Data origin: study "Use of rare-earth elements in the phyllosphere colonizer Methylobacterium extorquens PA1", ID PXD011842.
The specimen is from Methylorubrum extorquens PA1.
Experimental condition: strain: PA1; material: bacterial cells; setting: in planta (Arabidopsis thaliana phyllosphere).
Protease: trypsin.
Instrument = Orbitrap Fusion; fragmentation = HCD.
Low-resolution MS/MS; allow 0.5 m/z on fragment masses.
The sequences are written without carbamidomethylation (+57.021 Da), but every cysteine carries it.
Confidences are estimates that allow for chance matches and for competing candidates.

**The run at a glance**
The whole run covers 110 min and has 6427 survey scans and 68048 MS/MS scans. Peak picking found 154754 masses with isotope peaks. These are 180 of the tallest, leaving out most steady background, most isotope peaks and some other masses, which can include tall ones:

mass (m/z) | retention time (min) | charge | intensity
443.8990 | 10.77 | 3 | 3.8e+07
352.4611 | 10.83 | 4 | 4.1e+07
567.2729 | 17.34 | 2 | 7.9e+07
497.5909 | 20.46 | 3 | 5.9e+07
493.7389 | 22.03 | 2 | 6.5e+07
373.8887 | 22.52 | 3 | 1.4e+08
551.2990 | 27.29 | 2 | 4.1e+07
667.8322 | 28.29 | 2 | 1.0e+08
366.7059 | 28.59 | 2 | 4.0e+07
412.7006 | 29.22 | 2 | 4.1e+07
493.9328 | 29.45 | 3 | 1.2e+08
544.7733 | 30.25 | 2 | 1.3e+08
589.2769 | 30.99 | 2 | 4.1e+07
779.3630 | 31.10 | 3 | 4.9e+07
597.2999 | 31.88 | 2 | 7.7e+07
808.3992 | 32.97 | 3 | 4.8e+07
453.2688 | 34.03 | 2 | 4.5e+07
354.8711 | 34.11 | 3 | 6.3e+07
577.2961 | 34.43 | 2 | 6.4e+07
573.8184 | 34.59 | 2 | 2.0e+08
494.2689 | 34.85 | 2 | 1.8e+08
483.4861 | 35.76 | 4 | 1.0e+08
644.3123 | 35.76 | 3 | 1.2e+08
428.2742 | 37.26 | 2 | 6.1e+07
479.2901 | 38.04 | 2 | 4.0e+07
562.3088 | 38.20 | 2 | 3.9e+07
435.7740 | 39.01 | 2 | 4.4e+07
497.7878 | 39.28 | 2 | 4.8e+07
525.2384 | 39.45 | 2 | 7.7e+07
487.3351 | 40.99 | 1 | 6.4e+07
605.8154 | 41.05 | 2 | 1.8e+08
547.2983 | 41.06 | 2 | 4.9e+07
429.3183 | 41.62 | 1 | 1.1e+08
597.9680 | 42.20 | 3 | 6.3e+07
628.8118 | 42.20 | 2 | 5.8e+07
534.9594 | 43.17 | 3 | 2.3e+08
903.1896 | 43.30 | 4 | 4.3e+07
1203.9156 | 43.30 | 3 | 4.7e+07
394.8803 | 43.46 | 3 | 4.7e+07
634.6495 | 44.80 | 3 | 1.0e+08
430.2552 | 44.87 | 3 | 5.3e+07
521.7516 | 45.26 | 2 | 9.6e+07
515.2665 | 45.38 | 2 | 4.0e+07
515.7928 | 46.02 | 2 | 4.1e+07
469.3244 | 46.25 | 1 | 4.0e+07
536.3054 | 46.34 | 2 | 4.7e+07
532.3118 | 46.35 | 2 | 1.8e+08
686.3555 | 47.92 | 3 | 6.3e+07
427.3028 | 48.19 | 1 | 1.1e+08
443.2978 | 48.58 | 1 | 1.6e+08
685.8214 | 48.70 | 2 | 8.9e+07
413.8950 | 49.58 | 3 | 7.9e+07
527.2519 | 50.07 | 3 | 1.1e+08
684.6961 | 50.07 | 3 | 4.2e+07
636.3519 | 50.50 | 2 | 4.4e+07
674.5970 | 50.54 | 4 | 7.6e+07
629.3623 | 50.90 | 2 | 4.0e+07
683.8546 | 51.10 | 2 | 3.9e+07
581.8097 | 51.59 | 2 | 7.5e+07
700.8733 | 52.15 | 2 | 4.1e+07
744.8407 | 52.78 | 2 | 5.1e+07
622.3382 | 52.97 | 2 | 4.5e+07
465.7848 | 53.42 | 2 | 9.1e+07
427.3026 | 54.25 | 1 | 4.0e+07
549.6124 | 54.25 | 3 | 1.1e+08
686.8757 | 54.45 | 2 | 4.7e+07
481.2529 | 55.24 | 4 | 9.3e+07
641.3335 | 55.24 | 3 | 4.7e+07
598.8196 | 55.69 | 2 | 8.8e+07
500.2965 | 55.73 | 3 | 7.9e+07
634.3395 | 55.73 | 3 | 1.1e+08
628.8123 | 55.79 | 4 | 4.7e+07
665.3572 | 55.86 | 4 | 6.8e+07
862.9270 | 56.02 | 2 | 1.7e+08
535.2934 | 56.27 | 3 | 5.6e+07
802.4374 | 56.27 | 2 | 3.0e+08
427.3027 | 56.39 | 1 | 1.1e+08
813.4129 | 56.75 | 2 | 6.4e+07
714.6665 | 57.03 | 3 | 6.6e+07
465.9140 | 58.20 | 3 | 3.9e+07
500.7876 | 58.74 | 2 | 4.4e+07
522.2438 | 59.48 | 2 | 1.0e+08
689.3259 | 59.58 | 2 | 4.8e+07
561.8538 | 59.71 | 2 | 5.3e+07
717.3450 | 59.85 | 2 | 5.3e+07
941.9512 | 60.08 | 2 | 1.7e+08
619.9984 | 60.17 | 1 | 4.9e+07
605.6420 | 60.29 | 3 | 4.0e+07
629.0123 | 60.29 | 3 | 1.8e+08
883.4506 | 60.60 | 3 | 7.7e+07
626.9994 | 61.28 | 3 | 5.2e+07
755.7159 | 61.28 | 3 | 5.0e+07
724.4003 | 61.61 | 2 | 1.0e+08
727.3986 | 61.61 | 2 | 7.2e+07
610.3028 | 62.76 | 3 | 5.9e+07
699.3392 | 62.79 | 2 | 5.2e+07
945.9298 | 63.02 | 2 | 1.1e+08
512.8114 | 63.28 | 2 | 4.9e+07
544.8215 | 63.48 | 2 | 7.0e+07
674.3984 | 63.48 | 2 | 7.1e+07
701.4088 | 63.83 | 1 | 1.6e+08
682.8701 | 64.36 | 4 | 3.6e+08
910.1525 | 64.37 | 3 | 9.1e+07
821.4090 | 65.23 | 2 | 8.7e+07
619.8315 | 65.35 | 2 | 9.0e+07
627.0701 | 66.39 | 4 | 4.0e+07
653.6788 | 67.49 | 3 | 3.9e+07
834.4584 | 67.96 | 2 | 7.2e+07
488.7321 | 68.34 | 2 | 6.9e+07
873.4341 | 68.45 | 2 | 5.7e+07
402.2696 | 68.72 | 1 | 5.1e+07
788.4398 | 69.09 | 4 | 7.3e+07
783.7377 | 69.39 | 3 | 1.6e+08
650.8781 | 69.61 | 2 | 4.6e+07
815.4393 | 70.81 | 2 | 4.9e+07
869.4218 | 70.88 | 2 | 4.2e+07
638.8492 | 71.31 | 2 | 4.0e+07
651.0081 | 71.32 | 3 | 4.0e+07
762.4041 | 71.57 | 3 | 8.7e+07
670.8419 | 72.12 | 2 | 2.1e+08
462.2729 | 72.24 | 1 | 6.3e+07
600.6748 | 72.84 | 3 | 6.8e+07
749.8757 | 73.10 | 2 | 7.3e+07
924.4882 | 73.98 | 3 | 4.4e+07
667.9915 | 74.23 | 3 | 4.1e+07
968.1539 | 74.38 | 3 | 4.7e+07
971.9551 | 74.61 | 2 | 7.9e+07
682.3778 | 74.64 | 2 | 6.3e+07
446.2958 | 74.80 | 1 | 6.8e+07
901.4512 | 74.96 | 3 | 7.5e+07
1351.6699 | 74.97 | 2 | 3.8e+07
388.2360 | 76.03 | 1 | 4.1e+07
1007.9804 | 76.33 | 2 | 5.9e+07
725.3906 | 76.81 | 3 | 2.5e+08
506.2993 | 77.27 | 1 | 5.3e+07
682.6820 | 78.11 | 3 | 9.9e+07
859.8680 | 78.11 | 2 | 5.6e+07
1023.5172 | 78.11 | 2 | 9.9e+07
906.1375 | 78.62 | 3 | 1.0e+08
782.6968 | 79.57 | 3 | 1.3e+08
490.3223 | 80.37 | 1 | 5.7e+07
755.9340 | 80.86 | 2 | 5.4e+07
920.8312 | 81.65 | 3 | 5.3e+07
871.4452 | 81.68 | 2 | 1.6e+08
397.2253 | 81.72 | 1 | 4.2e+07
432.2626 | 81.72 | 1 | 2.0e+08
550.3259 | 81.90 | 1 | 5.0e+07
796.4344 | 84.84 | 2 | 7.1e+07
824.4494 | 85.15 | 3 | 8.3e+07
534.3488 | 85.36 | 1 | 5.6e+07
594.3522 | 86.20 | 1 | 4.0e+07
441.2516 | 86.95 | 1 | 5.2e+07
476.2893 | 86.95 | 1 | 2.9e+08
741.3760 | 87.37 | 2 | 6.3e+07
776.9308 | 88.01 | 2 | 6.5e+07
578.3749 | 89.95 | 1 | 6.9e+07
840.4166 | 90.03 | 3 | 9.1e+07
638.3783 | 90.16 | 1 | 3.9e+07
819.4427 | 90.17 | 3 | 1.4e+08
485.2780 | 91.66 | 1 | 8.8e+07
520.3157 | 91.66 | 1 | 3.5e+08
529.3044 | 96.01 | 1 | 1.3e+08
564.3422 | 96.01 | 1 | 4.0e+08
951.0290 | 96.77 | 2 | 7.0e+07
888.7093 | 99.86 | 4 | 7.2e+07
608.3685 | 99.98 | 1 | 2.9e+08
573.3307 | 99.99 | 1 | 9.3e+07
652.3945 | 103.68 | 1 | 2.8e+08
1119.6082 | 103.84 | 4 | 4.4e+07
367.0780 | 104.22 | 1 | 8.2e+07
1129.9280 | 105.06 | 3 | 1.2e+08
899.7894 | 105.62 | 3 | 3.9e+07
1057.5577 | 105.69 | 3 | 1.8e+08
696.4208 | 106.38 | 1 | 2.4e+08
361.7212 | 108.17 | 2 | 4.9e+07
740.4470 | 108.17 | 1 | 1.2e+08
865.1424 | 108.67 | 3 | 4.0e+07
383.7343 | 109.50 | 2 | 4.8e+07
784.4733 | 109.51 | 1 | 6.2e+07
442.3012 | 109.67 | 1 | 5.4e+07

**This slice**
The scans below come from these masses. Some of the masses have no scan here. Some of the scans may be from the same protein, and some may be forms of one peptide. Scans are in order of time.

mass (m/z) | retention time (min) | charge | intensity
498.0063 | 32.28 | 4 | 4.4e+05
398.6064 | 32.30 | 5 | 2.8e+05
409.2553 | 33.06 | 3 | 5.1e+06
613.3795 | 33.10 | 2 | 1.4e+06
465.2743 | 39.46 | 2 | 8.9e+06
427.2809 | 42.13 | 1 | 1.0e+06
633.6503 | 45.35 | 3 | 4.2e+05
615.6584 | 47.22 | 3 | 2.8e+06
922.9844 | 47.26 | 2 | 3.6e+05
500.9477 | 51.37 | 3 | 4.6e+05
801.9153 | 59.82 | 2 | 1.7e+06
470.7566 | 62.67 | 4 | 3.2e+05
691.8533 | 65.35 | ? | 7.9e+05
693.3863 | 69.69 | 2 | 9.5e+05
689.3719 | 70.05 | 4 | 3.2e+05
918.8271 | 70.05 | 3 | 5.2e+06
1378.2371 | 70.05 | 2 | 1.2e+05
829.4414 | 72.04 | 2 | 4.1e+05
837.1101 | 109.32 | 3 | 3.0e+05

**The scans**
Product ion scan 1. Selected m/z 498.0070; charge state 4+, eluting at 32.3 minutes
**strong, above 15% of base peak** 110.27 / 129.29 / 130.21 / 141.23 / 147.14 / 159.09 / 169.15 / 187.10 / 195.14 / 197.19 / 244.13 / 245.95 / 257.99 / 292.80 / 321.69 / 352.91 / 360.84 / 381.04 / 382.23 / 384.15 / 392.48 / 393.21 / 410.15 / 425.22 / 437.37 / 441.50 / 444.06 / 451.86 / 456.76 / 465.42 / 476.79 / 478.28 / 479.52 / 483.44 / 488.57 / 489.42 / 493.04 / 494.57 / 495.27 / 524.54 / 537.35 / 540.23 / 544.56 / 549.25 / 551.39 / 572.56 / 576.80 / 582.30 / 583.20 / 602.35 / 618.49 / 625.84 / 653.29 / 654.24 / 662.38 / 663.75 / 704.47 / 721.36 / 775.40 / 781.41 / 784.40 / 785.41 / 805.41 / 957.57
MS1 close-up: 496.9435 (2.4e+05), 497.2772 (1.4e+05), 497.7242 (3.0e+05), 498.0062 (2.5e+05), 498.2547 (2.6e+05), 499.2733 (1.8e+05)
Likeliest peptide: DAGHPALKLEGDSDSHIVK
ID confidence: secure, 99%
Protein: Putative sulfur acceptor protein sufE (TK0001_6011, A0A2N9AZ24, Methylorubrum extorquens)
Annotation:
- 147.14: y1
- 159.09: a2
- 187.10: b2
- 244.13: b3
- 245.95: y2
- 381.04: b4
- 478.28: b5 or y4-H2O
- 479.52: y9++
- 549.25: b6
- 583.20: y5
- 662.38: b7
- 721.36: y13++
- 805.41: y15++

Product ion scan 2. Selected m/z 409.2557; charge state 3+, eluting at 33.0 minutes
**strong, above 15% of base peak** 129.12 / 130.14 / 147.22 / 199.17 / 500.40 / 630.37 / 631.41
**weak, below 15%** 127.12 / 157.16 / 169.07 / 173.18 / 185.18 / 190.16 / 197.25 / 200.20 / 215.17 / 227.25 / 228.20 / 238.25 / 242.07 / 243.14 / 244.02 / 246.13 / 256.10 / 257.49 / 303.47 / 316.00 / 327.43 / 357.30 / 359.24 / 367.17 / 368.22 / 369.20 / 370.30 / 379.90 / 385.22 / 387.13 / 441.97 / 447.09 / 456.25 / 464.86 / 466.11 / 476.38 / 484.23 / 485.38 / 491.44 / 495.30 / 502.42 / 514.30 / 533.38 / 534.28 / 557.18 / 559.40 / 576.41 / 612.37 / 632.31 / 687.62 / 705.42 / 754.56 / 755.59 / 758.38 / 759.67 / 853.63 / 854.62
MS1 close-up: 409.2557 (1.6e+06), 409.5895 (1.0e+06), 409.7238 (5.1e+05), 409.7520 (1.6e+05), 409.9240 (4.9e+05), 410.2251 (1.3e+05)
Likeliest peptide: LIAGLKPGTEVK
ID confidence: secure, 99%
Protein: Probable periplasmic serine endoprotease DegP-like (KEC54_21615, A0AAX3WE33, Methylorubrum extorquens)
Annotation:
- 129.12: y1-H2O
- 147.22: y1
- 199.17: a2
- 227.25: b2
- 246.13: y2
- 357.30: y3-H2O
- 379.90: y7++
- 464.86: y9++
- 476.38: y4
- 500.40: y10++
- 533.38: y5
- 534.28: y5 13C
- 630.37: y6
- 631.41: y6 13C

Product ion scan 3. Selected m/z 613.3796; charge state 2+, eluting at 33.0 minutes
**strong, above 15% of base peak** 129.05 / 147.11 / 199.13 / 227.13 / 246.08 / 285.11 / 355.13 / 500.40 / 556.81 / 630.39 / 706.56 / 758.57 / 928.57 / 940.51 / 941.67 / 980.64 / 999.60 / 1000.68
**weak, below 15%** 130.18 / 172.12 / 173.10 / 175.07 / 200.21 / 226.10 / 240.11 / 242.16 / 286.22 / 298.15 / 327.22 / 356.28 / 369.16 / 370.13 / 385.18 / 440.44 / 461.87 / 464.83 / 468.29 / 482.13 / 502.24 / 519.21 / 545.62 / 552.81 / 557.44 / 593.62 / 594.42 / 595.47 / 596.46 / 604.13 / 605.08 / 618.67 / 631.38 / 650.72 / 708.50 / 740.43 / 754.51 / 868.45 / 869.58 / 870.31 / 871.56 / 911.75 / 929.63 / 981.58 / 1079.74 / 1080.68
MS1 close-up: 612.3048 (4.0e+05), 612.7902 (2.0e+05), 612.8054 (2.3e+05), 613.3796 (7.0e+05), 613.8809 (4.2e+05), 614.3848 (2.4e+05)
The same neutral mass as scan 2, at another charge and at about the same time. Shared peaks include that scan's b2, y1, y2, y6, y9++ and y10++.
Likeliest peptide: LIAGLKPGTEVK
ID confidence: secure, 99%
Protein: Probable periplasmic serine endoprotease DegP-like (KEC54_21615, A0AAX3WE33, Methylorubrum extorquens)
Annotation:
- 129.05: y1-H2O
- 147.11: y1
- 199.13: a2
- 227.13: b2
- 246.08: y2
- 298.15: b3
- 327.22: a4
- 355.13: b4
- 464.83: y9++
- 468.29: b5
- 500.40: y10++
- 556.81: y11++
- 596.46: b6
- 630.39: y6
- 631.38: y6 13C
- 740.43: y7-H2O
- 758.57: y7
- 871.56: y8
- 928.57: y9
- 929.63: y9 13C
- 980.64: b10
- 999.60: y10
- 1000.68: y10 13C
- 1079.74: b11
- 1080.68: b11 13C

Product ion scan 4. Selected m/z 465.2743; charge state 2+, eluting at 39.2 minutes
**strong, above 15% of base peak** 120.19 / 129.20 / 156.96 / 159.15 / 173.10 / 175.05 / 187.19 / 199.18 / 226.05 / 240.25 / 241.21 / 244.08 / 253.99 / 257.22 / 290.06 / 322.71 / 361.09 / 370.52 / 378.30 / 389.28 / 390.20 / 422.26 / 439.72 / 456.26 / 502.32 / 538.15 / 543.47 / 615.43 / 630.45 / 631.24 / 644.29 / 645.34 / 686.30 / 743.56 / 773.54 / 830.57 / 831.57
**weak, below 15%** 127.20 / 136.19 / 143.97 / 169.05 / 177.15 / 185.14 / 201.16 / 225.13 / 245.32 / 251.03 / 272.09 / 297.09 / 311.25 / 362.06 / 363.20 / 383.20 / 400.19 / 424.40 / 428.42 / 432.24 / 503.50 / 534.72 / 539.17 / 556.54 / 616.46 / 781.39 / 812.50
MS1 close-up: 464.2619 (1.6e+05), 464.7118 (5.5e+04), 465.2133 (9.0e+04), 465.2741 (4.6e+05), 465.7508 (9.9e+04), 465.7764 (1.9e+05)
Likeliest peptide: VGSALLVDR
ID confidence: secure, 99%
Protein: Glutamate 5-kinase (proB, A0AAX3WBN0, Methylorubrum extorquens)
Annotation:
- 129.20: a2
- 156.96: b2
- 175.05: y1
- 226.05: b3-H2O
- 244.08: b3
- 290.06: y2
- 389.28: y3
- 428.42: b5
- 456.26: precursor-H2O++
- 502.32: y4
- 503.50: y4 13C
- 615.43: y5
- 616.46: y5 13C
- 686.30: y6
- 773.54: y7
- 830.57: y8
- 831.57: y8 13C

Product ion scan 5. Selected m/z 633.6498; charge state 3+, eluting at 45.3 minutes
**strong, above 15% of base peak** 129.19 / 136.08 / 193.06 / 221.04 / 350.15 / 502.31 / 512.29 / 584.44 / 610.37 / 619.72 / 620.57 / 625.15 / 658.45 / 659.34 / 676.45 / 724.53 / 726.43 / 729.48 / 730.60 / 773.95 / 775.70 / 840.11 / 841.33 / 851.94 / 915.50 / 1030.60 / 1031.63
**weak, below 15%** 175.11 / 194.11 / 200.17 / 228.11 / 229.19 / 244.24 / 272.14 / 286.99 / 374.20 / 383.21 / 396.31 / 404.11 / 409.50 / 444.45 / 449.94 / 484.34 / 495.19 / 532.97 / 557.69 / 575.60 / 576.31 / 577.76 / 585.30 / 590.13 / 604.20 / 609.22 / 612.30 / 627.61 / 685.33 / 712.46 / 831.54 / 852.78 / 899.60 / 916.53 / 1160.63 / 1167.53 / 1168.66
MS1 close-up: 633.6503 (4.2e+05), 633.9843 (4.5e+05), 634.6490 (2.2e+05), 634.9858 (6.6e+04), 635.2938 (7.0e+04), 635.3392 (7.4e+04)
Likeliest peptide: GYEVVLAHDGEAGVQQAR
ID confidence: secure, 99%
Protein: Response regulator (BK022_05360, A0A1S1PBS8, Methylorubrum extorquens)
Annotation:
- 136.08: Imm-Y
- 175.11: y1
- 193.06: a2
- 221.04: b2
- 229.19: y2-NH3
- 350.15: b3
- 374.20: y3
- 502.31: y4
- 512.29: b10-H2O++
- 584.44: y11++
- 612.30: b12-H2O++
- 619.72: y12++
- 658.45: y6
- 676.45: y13++
- 729.48: y7
- 775.70: y15++
- 840.11: y16++
- 915.50: y9
- 916.53: y9 13C
- 1030.60: y10
- 1167.53: y11

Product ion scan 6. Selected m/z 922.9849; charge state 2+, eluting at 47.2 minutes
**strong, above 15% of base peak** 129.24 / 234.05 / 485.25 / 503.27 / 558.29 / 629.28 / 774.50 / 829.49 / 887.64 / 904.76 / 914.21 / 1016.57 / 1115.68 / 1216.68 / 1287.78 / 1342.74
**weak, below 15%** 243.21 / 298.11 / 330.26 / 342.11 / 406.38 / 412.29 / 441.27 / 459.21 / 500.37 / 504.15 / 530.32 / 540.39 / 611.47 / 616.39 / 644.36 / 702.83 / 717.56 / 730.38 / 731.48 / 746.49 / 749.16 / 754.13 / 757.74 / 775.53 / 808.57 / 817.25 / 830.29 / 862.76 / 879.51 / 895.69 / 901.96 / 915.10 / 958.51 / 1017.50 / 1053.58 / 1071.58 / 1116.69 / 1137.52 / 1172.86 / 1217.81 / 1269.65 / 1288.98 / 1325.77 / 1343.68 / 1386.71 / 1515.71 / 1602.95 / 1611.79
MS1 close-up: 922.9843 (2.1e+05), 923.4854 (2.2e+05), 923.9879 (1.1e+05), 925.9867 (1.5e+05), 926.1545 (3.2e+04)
Likeliest peptide: GGKSEVATVELGTLPGDSK
ID confidence: secure, 99%
Protein: Probable periplasmic serine endoprotease DegP-like (KEC54_21615, A0AAX3WE33, Methylorubrum extorquens)
Annotation:
- 234.05: y2
- 243.21: b3
- 330.26: b4
- 441.27: b5-H2O
- 459.21: b5
- 485.25: y5-H2O
- 503.27: y5
- 504.15: y5 13C
- 530.32: a6
- 540.39: b6-H2O
- 558.29: b6
- 611.47: b7-H2O
- 616.39: y6
- 629.28: b7
- 644.36: y13++
- 717.56: y7
- 730.38: b8
- 749.16: b16++
- 774.50: y8
- 775.53: y8 13C
- 829.49: b9
- 830.29: b9 13C
- 887.64: y9
- 914.21: precursor-H2O++
- 958.51: b10
- 1016.57: y10
- 1017.50: y10 13C
- 1053.58: b11-H2O
- 1071.58: b11
- 1115.68: y11
- 1116.69: y11 13C
- 1216.68: y12
- 1217.81: y12 13C
- 1269.65: y13-H2O
- 1287.78: y13
- 1325.77: b14-NH3
- 1342.74: b14
- 1343.68: b14 13C
- 1386.71: y14
- 1515.71: y15
- 1602.95: y16
- 1611.79: b17

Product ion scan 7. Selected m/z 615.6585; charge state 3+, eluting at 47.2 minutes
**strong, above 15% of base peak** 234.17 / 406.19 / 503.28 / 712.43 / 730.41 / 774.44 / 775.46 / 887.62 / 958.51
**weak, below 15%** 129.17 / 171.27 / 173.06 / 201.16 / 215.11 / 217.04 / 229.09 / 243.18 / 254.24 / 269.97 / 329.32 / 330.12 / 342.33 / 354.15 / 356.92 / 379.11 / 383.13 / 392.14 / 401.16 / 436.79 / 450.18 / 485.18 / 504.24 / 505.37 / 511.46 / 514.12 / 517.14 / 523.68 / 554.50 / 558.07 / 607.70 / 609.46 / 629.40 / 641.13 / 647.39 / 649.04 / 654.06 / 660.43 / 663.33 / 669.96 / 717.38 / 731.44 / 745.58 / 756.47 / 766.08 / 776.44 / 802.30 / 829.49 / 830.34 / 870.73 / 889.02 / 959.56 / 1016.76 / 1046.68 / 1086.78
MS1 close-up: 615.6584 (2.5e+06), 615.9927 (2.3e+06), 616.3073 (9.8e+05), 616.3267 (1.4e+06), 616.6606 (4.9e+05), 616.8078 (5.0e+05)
Same neutral mass as scan 6, in a different charge state and at about the same time. Recurring here: scan 6's b8, b9, b10, y2, y5, y7, y8 and y9.
Likeliest peptide: GGKSEVATVELGTLPGDSK
ID confidence: secure, 99%
Protein: Probable periplasmic serine endoprotease DegP-like (KEC54_21615, A0AAX3WE33, Methylorubrum extorquens)
Annotation:
- 129.17: y1-H2O
- 215.11: a3
- 234.17: y2
- 243.18: b3
- 406.19: y4
- 485.18: y5-H2O
- 503.28: y5
- 504.24: y5 13C
- 629.40: b7
- 712.43: b8-H2O
- 717.38: y7
- 730.41: b8
- 731.44: b8 13C
- 756.47: y8-H2O
- 774.44: y8
- 775.46: y8 13C
- 829.49: b9
- 830.34: b9 13C
- 887.62: y9
- 958.51: b10
- 959.56: b10 13C

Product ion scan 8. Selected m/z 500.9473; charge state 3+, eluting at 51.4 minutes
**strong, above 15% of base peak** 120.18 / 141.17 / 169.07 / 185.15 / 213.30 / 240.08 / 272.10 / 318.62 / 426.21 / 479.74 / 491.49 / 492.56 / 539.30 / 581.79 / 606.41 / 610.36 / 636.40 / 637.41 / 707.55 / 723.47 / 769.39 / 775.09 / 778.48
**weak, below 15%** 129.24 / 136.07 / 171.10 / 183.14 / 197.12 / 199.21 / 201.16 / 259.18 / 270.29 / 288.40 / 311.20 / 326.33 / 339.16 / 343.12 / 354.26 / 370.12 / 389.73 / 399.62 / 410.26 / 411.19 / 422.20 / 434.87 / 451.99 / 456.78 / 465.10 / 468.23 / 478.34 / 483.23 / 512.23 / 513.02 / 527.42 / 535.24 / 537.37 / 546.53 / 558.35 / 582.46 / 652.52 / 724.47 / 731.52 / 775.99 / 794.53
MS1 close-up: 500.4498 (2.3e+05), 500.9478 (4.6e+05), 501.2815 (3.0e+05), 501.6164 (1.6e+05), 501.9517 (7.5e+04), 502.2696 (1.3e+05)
Likeliest peptide: APAVAEALAAPLGHGR
ID confidence: secure, 99%
Protein: 23S rRNA (Uracil-5-)-methyltransferase (rumA, A0A2N9AK84, Methylorubrum extorquens)
Annotation:
- 141.17: a2
- 169.07: b2
- 240.08: b3
- 270.29: y5++ or b6++
- 318.62: y6++
- 339.16: b4
- 389.73: y8++
- 410.26: b5
- 426.21: y4
- 539.30: y5 or b6
- 546.53: y11++
- 581.79: y12++
- 610.36: b7
- 636.40: y6
- 637.41: y6 13C
- 723.47: b8
- 724.47: b8 13C
- 778.48: y8
- 794.53: b9

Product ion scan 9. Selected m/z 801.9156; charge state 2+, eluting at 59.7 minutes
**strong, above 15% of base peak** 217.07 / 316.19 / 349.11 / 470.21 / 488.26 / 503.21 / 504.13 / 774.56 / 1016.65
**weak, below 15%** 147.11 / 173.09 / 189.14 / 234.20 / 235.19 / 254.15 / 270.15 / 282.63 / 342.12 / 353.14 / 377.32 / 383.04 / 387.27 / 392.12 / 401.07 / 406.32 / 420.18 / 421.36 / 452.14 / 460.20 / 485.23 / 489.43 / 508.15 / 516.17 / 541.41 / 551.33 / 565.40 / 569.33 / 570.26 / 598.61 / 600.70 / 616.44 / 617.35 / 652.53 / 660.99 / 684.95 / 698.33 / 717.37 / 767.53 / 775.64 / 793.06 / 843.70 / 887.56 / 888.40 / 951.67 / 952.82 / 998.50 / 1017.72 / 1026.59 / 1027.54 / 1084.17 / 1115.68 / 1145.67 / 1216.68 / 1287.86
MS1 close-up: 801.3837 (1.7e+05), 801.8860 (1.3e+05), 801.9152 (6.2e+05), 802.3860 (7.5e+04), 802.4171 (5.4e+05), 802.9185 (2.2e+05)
Against scan 7, this peptide measures about 242.14 Da lighter. Recurring here: scan 7's y2, y4, y5, y7, y8 and y9. Moved by the same mass: scan 7's b7 to 387.27 (b4 here), b8 to 488.26 (b5 here).
Likeliest peptide: SEVATVELGTLPGDSK
ID confidence: secure, 99%
Protein: Probable periplasmic serine endoprotease DegP-like (KEC54_21615, A0AAX3WE33, Methylorubrum extorquens)
Annotation:
- 147.11: y1
- 189.14: a2
- 217.07: b2
- 234.20: y2
- 316.19: b3
- 349.11: y3
- 387.27: b4
- 406.32: y4
- 460.20: a5
- 470.21: b5-H2O
- 485.23: y5-H2O
- 488.26: b5
- 489.43: b5 13C
- 503.21: y5
- 504.13: y5 13C
- 569.33: b6-H2O
- 616.44: y6
- 698.33: b7-H2O
- 717.37: y7
- 774.56: y8
- 775.64: y8 13C
- 793.06: precursor-H2O++
- 887.56: y9
- 888.40: y9 13C
- 998.50: y10-H2O
- 1016.65: y10
- 1017.72: y10 13C
- 1115.68: y11
- 1216.68: y12
- 1287.86: y13

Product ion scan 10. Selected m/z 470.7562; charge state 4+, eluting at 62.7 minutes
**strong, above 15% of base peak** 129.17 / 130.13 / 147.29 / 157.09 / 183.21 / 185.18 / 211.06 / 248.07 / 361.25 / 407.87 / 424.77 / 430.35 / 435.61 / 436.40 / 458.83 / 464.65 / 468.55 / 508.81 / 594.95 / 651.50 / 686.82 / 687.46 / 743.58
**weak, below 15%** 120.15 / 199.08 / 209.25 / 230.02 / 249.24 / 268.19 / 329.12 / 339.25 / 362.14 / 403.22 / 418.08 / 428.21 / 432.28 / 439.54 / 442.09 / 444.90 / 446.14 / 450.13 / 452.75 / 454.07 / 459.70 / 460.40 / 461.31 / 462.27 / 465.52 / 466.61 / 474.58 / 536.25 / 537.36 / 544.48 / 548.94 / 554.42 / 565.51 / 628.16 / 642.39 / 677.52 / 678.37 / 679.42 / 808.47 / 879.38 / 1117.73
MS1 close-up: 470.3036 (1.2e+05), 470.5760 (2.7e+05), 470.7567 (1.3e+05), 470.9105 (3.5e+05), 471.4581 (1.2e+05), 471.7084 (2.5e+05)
Likeliest peptide: AIPIIALTAHAMSGDRDK
ID confidence: secure, 99%
Protein: Response regulator (BK022_05360, A0A1S1PBS8, Methylorubrum extorquens)
Annotation:
- 129.17: y1-H2O
- 147.29: y1
- 157.09: a2
- 185.18: b2
- 508.81: y9++
- 544.48: y10++
- 594.95: y11++
- 642.39: y12-H2O++
- 651.50: y12++
- 677.52: y6
- 686.82: y13++
- 743.58: y14++
- 808.47: y7
- 879.38: y8

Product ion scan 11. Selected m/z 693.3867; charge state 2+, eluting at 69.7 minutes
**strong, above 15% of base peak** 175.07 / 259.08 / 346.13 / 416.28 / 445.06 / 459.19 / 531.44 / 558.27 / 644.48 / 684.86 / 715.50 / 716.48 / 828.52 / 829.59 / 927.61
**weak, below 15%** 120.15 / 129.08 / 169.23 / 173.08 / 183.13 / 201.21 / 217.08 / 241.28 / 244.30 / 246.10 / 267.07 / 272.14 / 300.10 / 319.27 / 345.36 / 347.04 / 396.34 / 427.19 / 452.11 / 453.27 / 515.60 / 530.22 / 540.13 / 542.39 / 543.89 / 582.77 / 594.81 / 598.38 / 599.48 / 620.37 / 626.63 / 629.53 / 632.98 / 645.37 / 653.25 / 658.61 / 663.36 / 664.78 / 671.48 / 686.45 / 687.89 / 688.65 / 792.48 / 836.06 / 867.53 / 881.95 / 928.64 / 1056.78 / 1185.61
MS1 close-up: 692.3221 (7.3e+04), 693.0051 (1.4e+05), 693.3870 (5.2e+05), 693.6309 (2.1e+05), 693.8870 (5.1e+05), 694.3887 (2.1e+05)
Likeliest peptide: ISEEVLALDAVAR
ID confidence: secure, 99%
Protein: Maleylacetoacetate isomerase (maiA, A0AAX3W8V9, Methylorubrum extorquens)
Annotation:
- 173.08: a2
- 175.07: y1
- 183.13: b2-H2O
- 201.21: b2
- 246.10: y2
- 345.36: y3
- 416.28: y4
- 459.19: b4
- 530.22: a5
- 531.44: y5
- 540.13: b5-H2O
- 558.27: b5
- 644.48: y6
- 645.37: y6 13C
- 653.25: b6-H2O
- 671.48: b6
- 715.50: y7
- 716.48: y7 13C
- 828.52: y8
- 829.59: y8 13C
- 927.61: y9
- 928.64: y9 13C
- 1056.78: y10
- 1185.61: y11

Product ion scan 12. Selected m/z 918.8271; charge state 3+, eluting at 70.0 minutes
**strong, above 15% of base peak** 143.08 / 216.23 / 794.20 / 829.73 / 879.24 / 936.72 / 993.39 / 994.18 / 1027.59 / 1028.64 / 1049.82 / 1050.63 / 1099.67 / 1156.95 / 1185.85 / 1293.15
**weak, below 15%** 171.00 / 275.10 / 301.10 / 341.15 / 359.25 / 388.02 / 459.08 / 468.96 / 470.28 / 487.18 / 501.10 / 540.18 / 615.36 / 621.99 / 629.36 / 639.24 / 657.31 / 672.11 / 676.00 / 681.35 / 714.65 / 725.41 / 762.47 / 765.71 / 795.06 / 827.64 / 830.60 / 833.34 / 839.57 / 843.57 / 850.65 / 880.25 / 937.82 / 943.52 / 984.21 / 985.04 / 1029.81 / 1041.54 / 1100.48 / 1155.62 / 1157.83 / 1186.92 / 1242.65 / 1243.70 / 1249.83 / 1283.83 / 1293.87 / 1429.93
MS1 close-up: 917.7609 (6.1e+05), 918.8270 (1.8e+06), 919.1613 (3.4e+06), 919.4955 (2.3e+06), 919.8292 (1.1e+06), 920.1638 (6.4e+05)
Likeliest peptide: GISQGDVILDVAGTSVSKPSEVQAQIR
ID confidence: secure, 99%
Protein: Probable periplasmic serine endoprotease DegP-like (KEC54_21615, A0AAX3WE33, Methylorubrum extorquens)
Annotation:
- 143.08: a2
- 171.00: b2
- 470.28: y4-NH3
- 487.18: y4
- 540.18: b6-H2O
- 615.36: y5
- 621.99: y11++
- 629.36: a7
- 639.24: b7-H2O
- 657.31: b7
- 794.20: y15++
- 829.73: y16++
- 833.34: y24+++
- 843.57: y7
- 879.24: y17++
- 936.72: y18++
- 984.21: y19-H2O++
- 993.39: y19++
- 1027.59: y9
- 1028.64: y9 13C
- 1049.82: y20++
- 1155.62: y10
- 1156.95: y22++
- 1242.65: y11
- 1243.70: y11 13C
- 1283.83: y25-H2O++
- 1293.15: y25++

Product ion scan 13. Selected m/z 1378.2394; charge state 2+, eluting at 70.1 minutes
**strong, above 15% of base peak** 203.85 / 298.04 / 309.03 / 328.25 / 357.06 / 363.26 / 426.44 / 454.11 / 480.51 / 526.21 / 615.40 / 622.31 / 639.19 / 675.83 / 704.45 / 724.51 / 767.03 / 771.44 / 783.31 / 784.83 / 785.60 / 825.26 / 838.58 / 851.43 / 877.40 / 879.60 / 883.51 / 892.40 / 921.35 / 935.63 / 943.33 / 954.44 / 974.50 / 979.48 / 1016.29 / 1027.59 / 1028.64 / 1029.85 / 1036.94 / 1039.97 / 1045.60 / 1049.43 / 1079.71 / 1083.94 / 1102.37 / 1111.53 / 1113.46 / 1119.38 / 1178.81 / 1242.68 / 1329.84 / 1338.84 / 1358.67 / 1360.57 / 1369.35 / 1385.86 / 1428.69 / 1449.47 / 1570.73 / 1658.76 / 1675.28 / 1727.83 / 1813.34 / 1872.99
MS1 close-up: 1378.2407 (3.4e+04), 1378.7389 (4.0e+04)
Likeliest peptide: GISQGDVILDVAGTSVSKPSEVQAQIR selected as M+1
ID confidence: uncertain, 60%
Runners-up: anything else [uncertain, 40%]
Protein: Probable periplasmic serine endoprotease DegP-like (KEC54_21615, A0AAX3WE33, Methylorubrum extorquens), if the peptide is right
Annotation:
- 615.40: y5
- 639.19: b7-H2O
- 883.51: b9
- 1027.59: y9
- 1028.64: y9 13C
- 1049.43: y20++
- 1079.71: b11-H2O
- 1242.68: y11
- 1428.69: y13
- 1727.83: b18

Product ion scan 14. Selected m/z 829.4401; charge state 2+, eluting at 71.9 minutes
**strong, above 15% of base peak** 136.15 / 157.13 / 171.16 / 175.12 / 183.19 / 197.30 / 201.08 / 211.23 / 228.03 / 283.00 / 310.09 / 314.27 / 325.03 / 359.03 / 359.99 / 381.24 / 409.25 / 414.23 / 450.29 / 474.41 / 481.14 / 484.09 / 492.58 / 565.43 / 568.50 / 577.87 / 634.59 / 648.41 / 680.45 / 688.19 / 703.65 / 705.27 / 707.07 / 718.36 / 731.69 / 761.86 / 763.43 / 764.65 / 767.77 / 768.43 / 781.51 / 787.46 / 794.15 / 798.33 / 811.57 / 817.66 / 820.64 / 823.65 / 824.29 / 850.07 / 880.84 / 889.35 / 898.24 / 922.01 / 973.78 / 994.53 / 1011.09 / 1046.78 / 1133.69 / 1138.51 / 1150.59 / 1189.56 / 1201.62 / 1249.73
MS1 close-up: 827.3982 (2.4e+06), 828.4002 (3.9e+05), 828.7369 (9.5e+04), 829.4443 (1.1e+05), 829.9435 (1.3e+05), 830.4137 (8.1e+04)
Likeliest peptide: VPLVVGVACDPGTFAR
ID confidence: secure, 99%
Protein: 23S rRNA (Uracil-5-)-methyltransferase (rumA, A0A2N9AK84, Methylorubrum extorquens)
Annotation:
- 157.13: y1-H2O
- 175.12: y1
- 197.30: b2
- 381.24: a4
- 409.25: b4
- 565.43: b6
- 648.41: y6
- 731.69: y14++
- 763.43: y7
- 820.64: precursor-H2O++
- 994.53: y9
- 1150.59: y11
- 1249.73: y12

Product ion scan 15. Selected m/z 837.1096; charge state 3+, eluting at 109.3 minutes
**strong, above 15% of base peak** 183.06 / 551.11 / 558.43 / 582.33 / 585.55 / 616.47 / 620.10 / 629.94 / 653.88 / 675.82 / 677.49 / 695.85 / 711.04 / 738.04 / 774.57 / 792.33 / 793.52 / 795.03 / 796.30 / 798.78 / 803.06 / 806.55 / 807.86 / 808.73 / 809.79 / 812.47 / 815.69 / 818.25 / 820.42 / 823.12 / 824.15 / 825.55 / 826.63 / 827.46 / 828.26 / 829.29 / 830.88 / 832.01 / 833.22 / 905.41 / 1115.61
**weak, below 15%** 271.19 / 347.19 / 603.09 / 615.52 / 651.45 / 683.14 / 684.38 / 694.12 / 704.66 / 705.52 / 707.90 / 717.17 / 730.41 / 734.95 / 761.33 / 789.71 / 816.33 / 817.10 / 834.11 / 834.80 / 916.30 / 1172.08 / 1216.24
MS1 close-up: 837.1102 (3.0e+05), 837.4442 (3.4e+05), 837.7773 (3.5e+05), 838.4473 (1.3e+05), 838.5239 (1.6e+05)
Likeliest peptide: AAQPDVILLDMNLPILDGWSTAR
ID confidence: secure, 99%
Protein: Response regulator (BK022_05360, A0A1S1PBS8, Methylorubrum extorquens)
Annotation:
- 271.19: b3
- 347.19: y3
- 558.43: y10++
- 582.33: b6
- 677.49: y6
- 792.33: y7
- 793.52: y7 13C
- 795.03: y14++
- 803.06: b15++
- 905.41: y8
- 1115.61: y10

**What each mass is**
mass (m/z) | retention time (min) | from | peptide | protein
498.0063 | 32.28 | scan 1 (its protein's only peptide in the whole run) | DAGHPALKLEGDSDSHIVK | Putative sulfur acceptor protein sufE (A0A2N9AZ24) (rests on one peptide)
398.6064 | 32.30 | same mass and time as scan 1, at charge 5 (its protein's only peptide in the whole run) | DAGHPALKLEGDSDSHIVK | Putative sulfur acceptor protein sufE (A0A2N9AZ24) (rests on one peptide)
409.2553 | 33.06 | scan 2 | LIAGLKPGTEVK | Probable periplasmic serine endoprotease DegP-like (A0AAX3WE33)
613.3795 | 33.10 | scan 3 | LIAGLKPGTEVK | Probable periplasmic serine endoprotease DegP-like (A0AAX3WE33)
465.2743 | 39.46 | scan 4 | VGSALLVDR | proB
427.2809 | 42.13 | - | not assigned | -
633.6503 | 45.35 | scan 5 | GYEVVLAHDGEAGVQQAR | Response regulator (A0A1S1PBS8)
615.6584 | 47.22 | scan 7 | GGKSEVATVELGTLPGDSK | Probable periplasmic serine endoprotease DegP-like (A0AAX3WE33)
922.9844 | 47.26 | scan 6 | GGKSEVATVELGTLPGDSK | Probable periplasmic serine endoprotease DegP-like (A0AAX3WE33)
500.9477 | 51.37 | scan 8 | APAVAEALAAPLGHGR | rumA
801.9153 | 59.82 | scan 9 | SEVATVELGTLPGDSK | Probable periplasmic serine endoprotease DegP-like (A0AAX3WE33)
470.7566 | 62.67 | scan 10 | AIPIIALTAHAMSGDRDK | Response regulator (A0A1S1PBS8)
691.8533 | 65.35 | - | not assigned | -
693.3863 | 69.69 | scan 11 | ISEEVLALDAVAR | maiA
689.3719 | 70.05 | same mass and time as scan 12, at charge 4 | GISQGDVILDVAGTSVSKPSEVQAQIR | Probable periplasmic serine endoprotease DegP-like (A0AAX3WE33)
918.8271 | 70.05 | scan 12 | GISQGDVILDVAGTSVSKPSEVQAQIR | Probable periplasmic serine endoprotease DegP-like (A0AAX3WE33)
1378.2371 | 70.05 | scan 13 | GISQGDVILDVAGTSVSKPSEVQAQIR selected as M+1 (uncertain) | Probable periplasmic serine endoprotease DegP-like (A0AAX3WE33), if the peptide is right
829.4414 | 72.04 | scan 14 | VPLVVGVACDPGTFAR | rumA
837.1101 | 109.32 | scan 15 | AAQPDVILLDMNLPILDGWSTAR | Response regulator (A0A1S1PBS8)

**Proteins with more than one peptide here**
- Scans 2, 3, 6, 7, 9 and 12: 4 peptides of Probable periplasmic serine endoprotease DegP-like (KEC54_21615, A0AAX3WE33, Methylorubrum extorquens). These scans cover residues 356-367, 373-391 and 438-464 of its 496 residues. Scan 13 may belong here too.
- Scans 5, 10 and 15: 3 peptides of Response regulator (BK022_05360, A0A1S1PBS8, Methylorubrum extorquens). These scans cover residues 26-66 and 76-93 of its 124 residues.
- Scans 8 and 14: 2 peptides of 23S rRNA (Uracil-5-)-methyltransferase (rumA, A0A2N9AK84, Methylorubrum extorquens). These scans cover residues 160-175 and 368-383 of its 431 residues.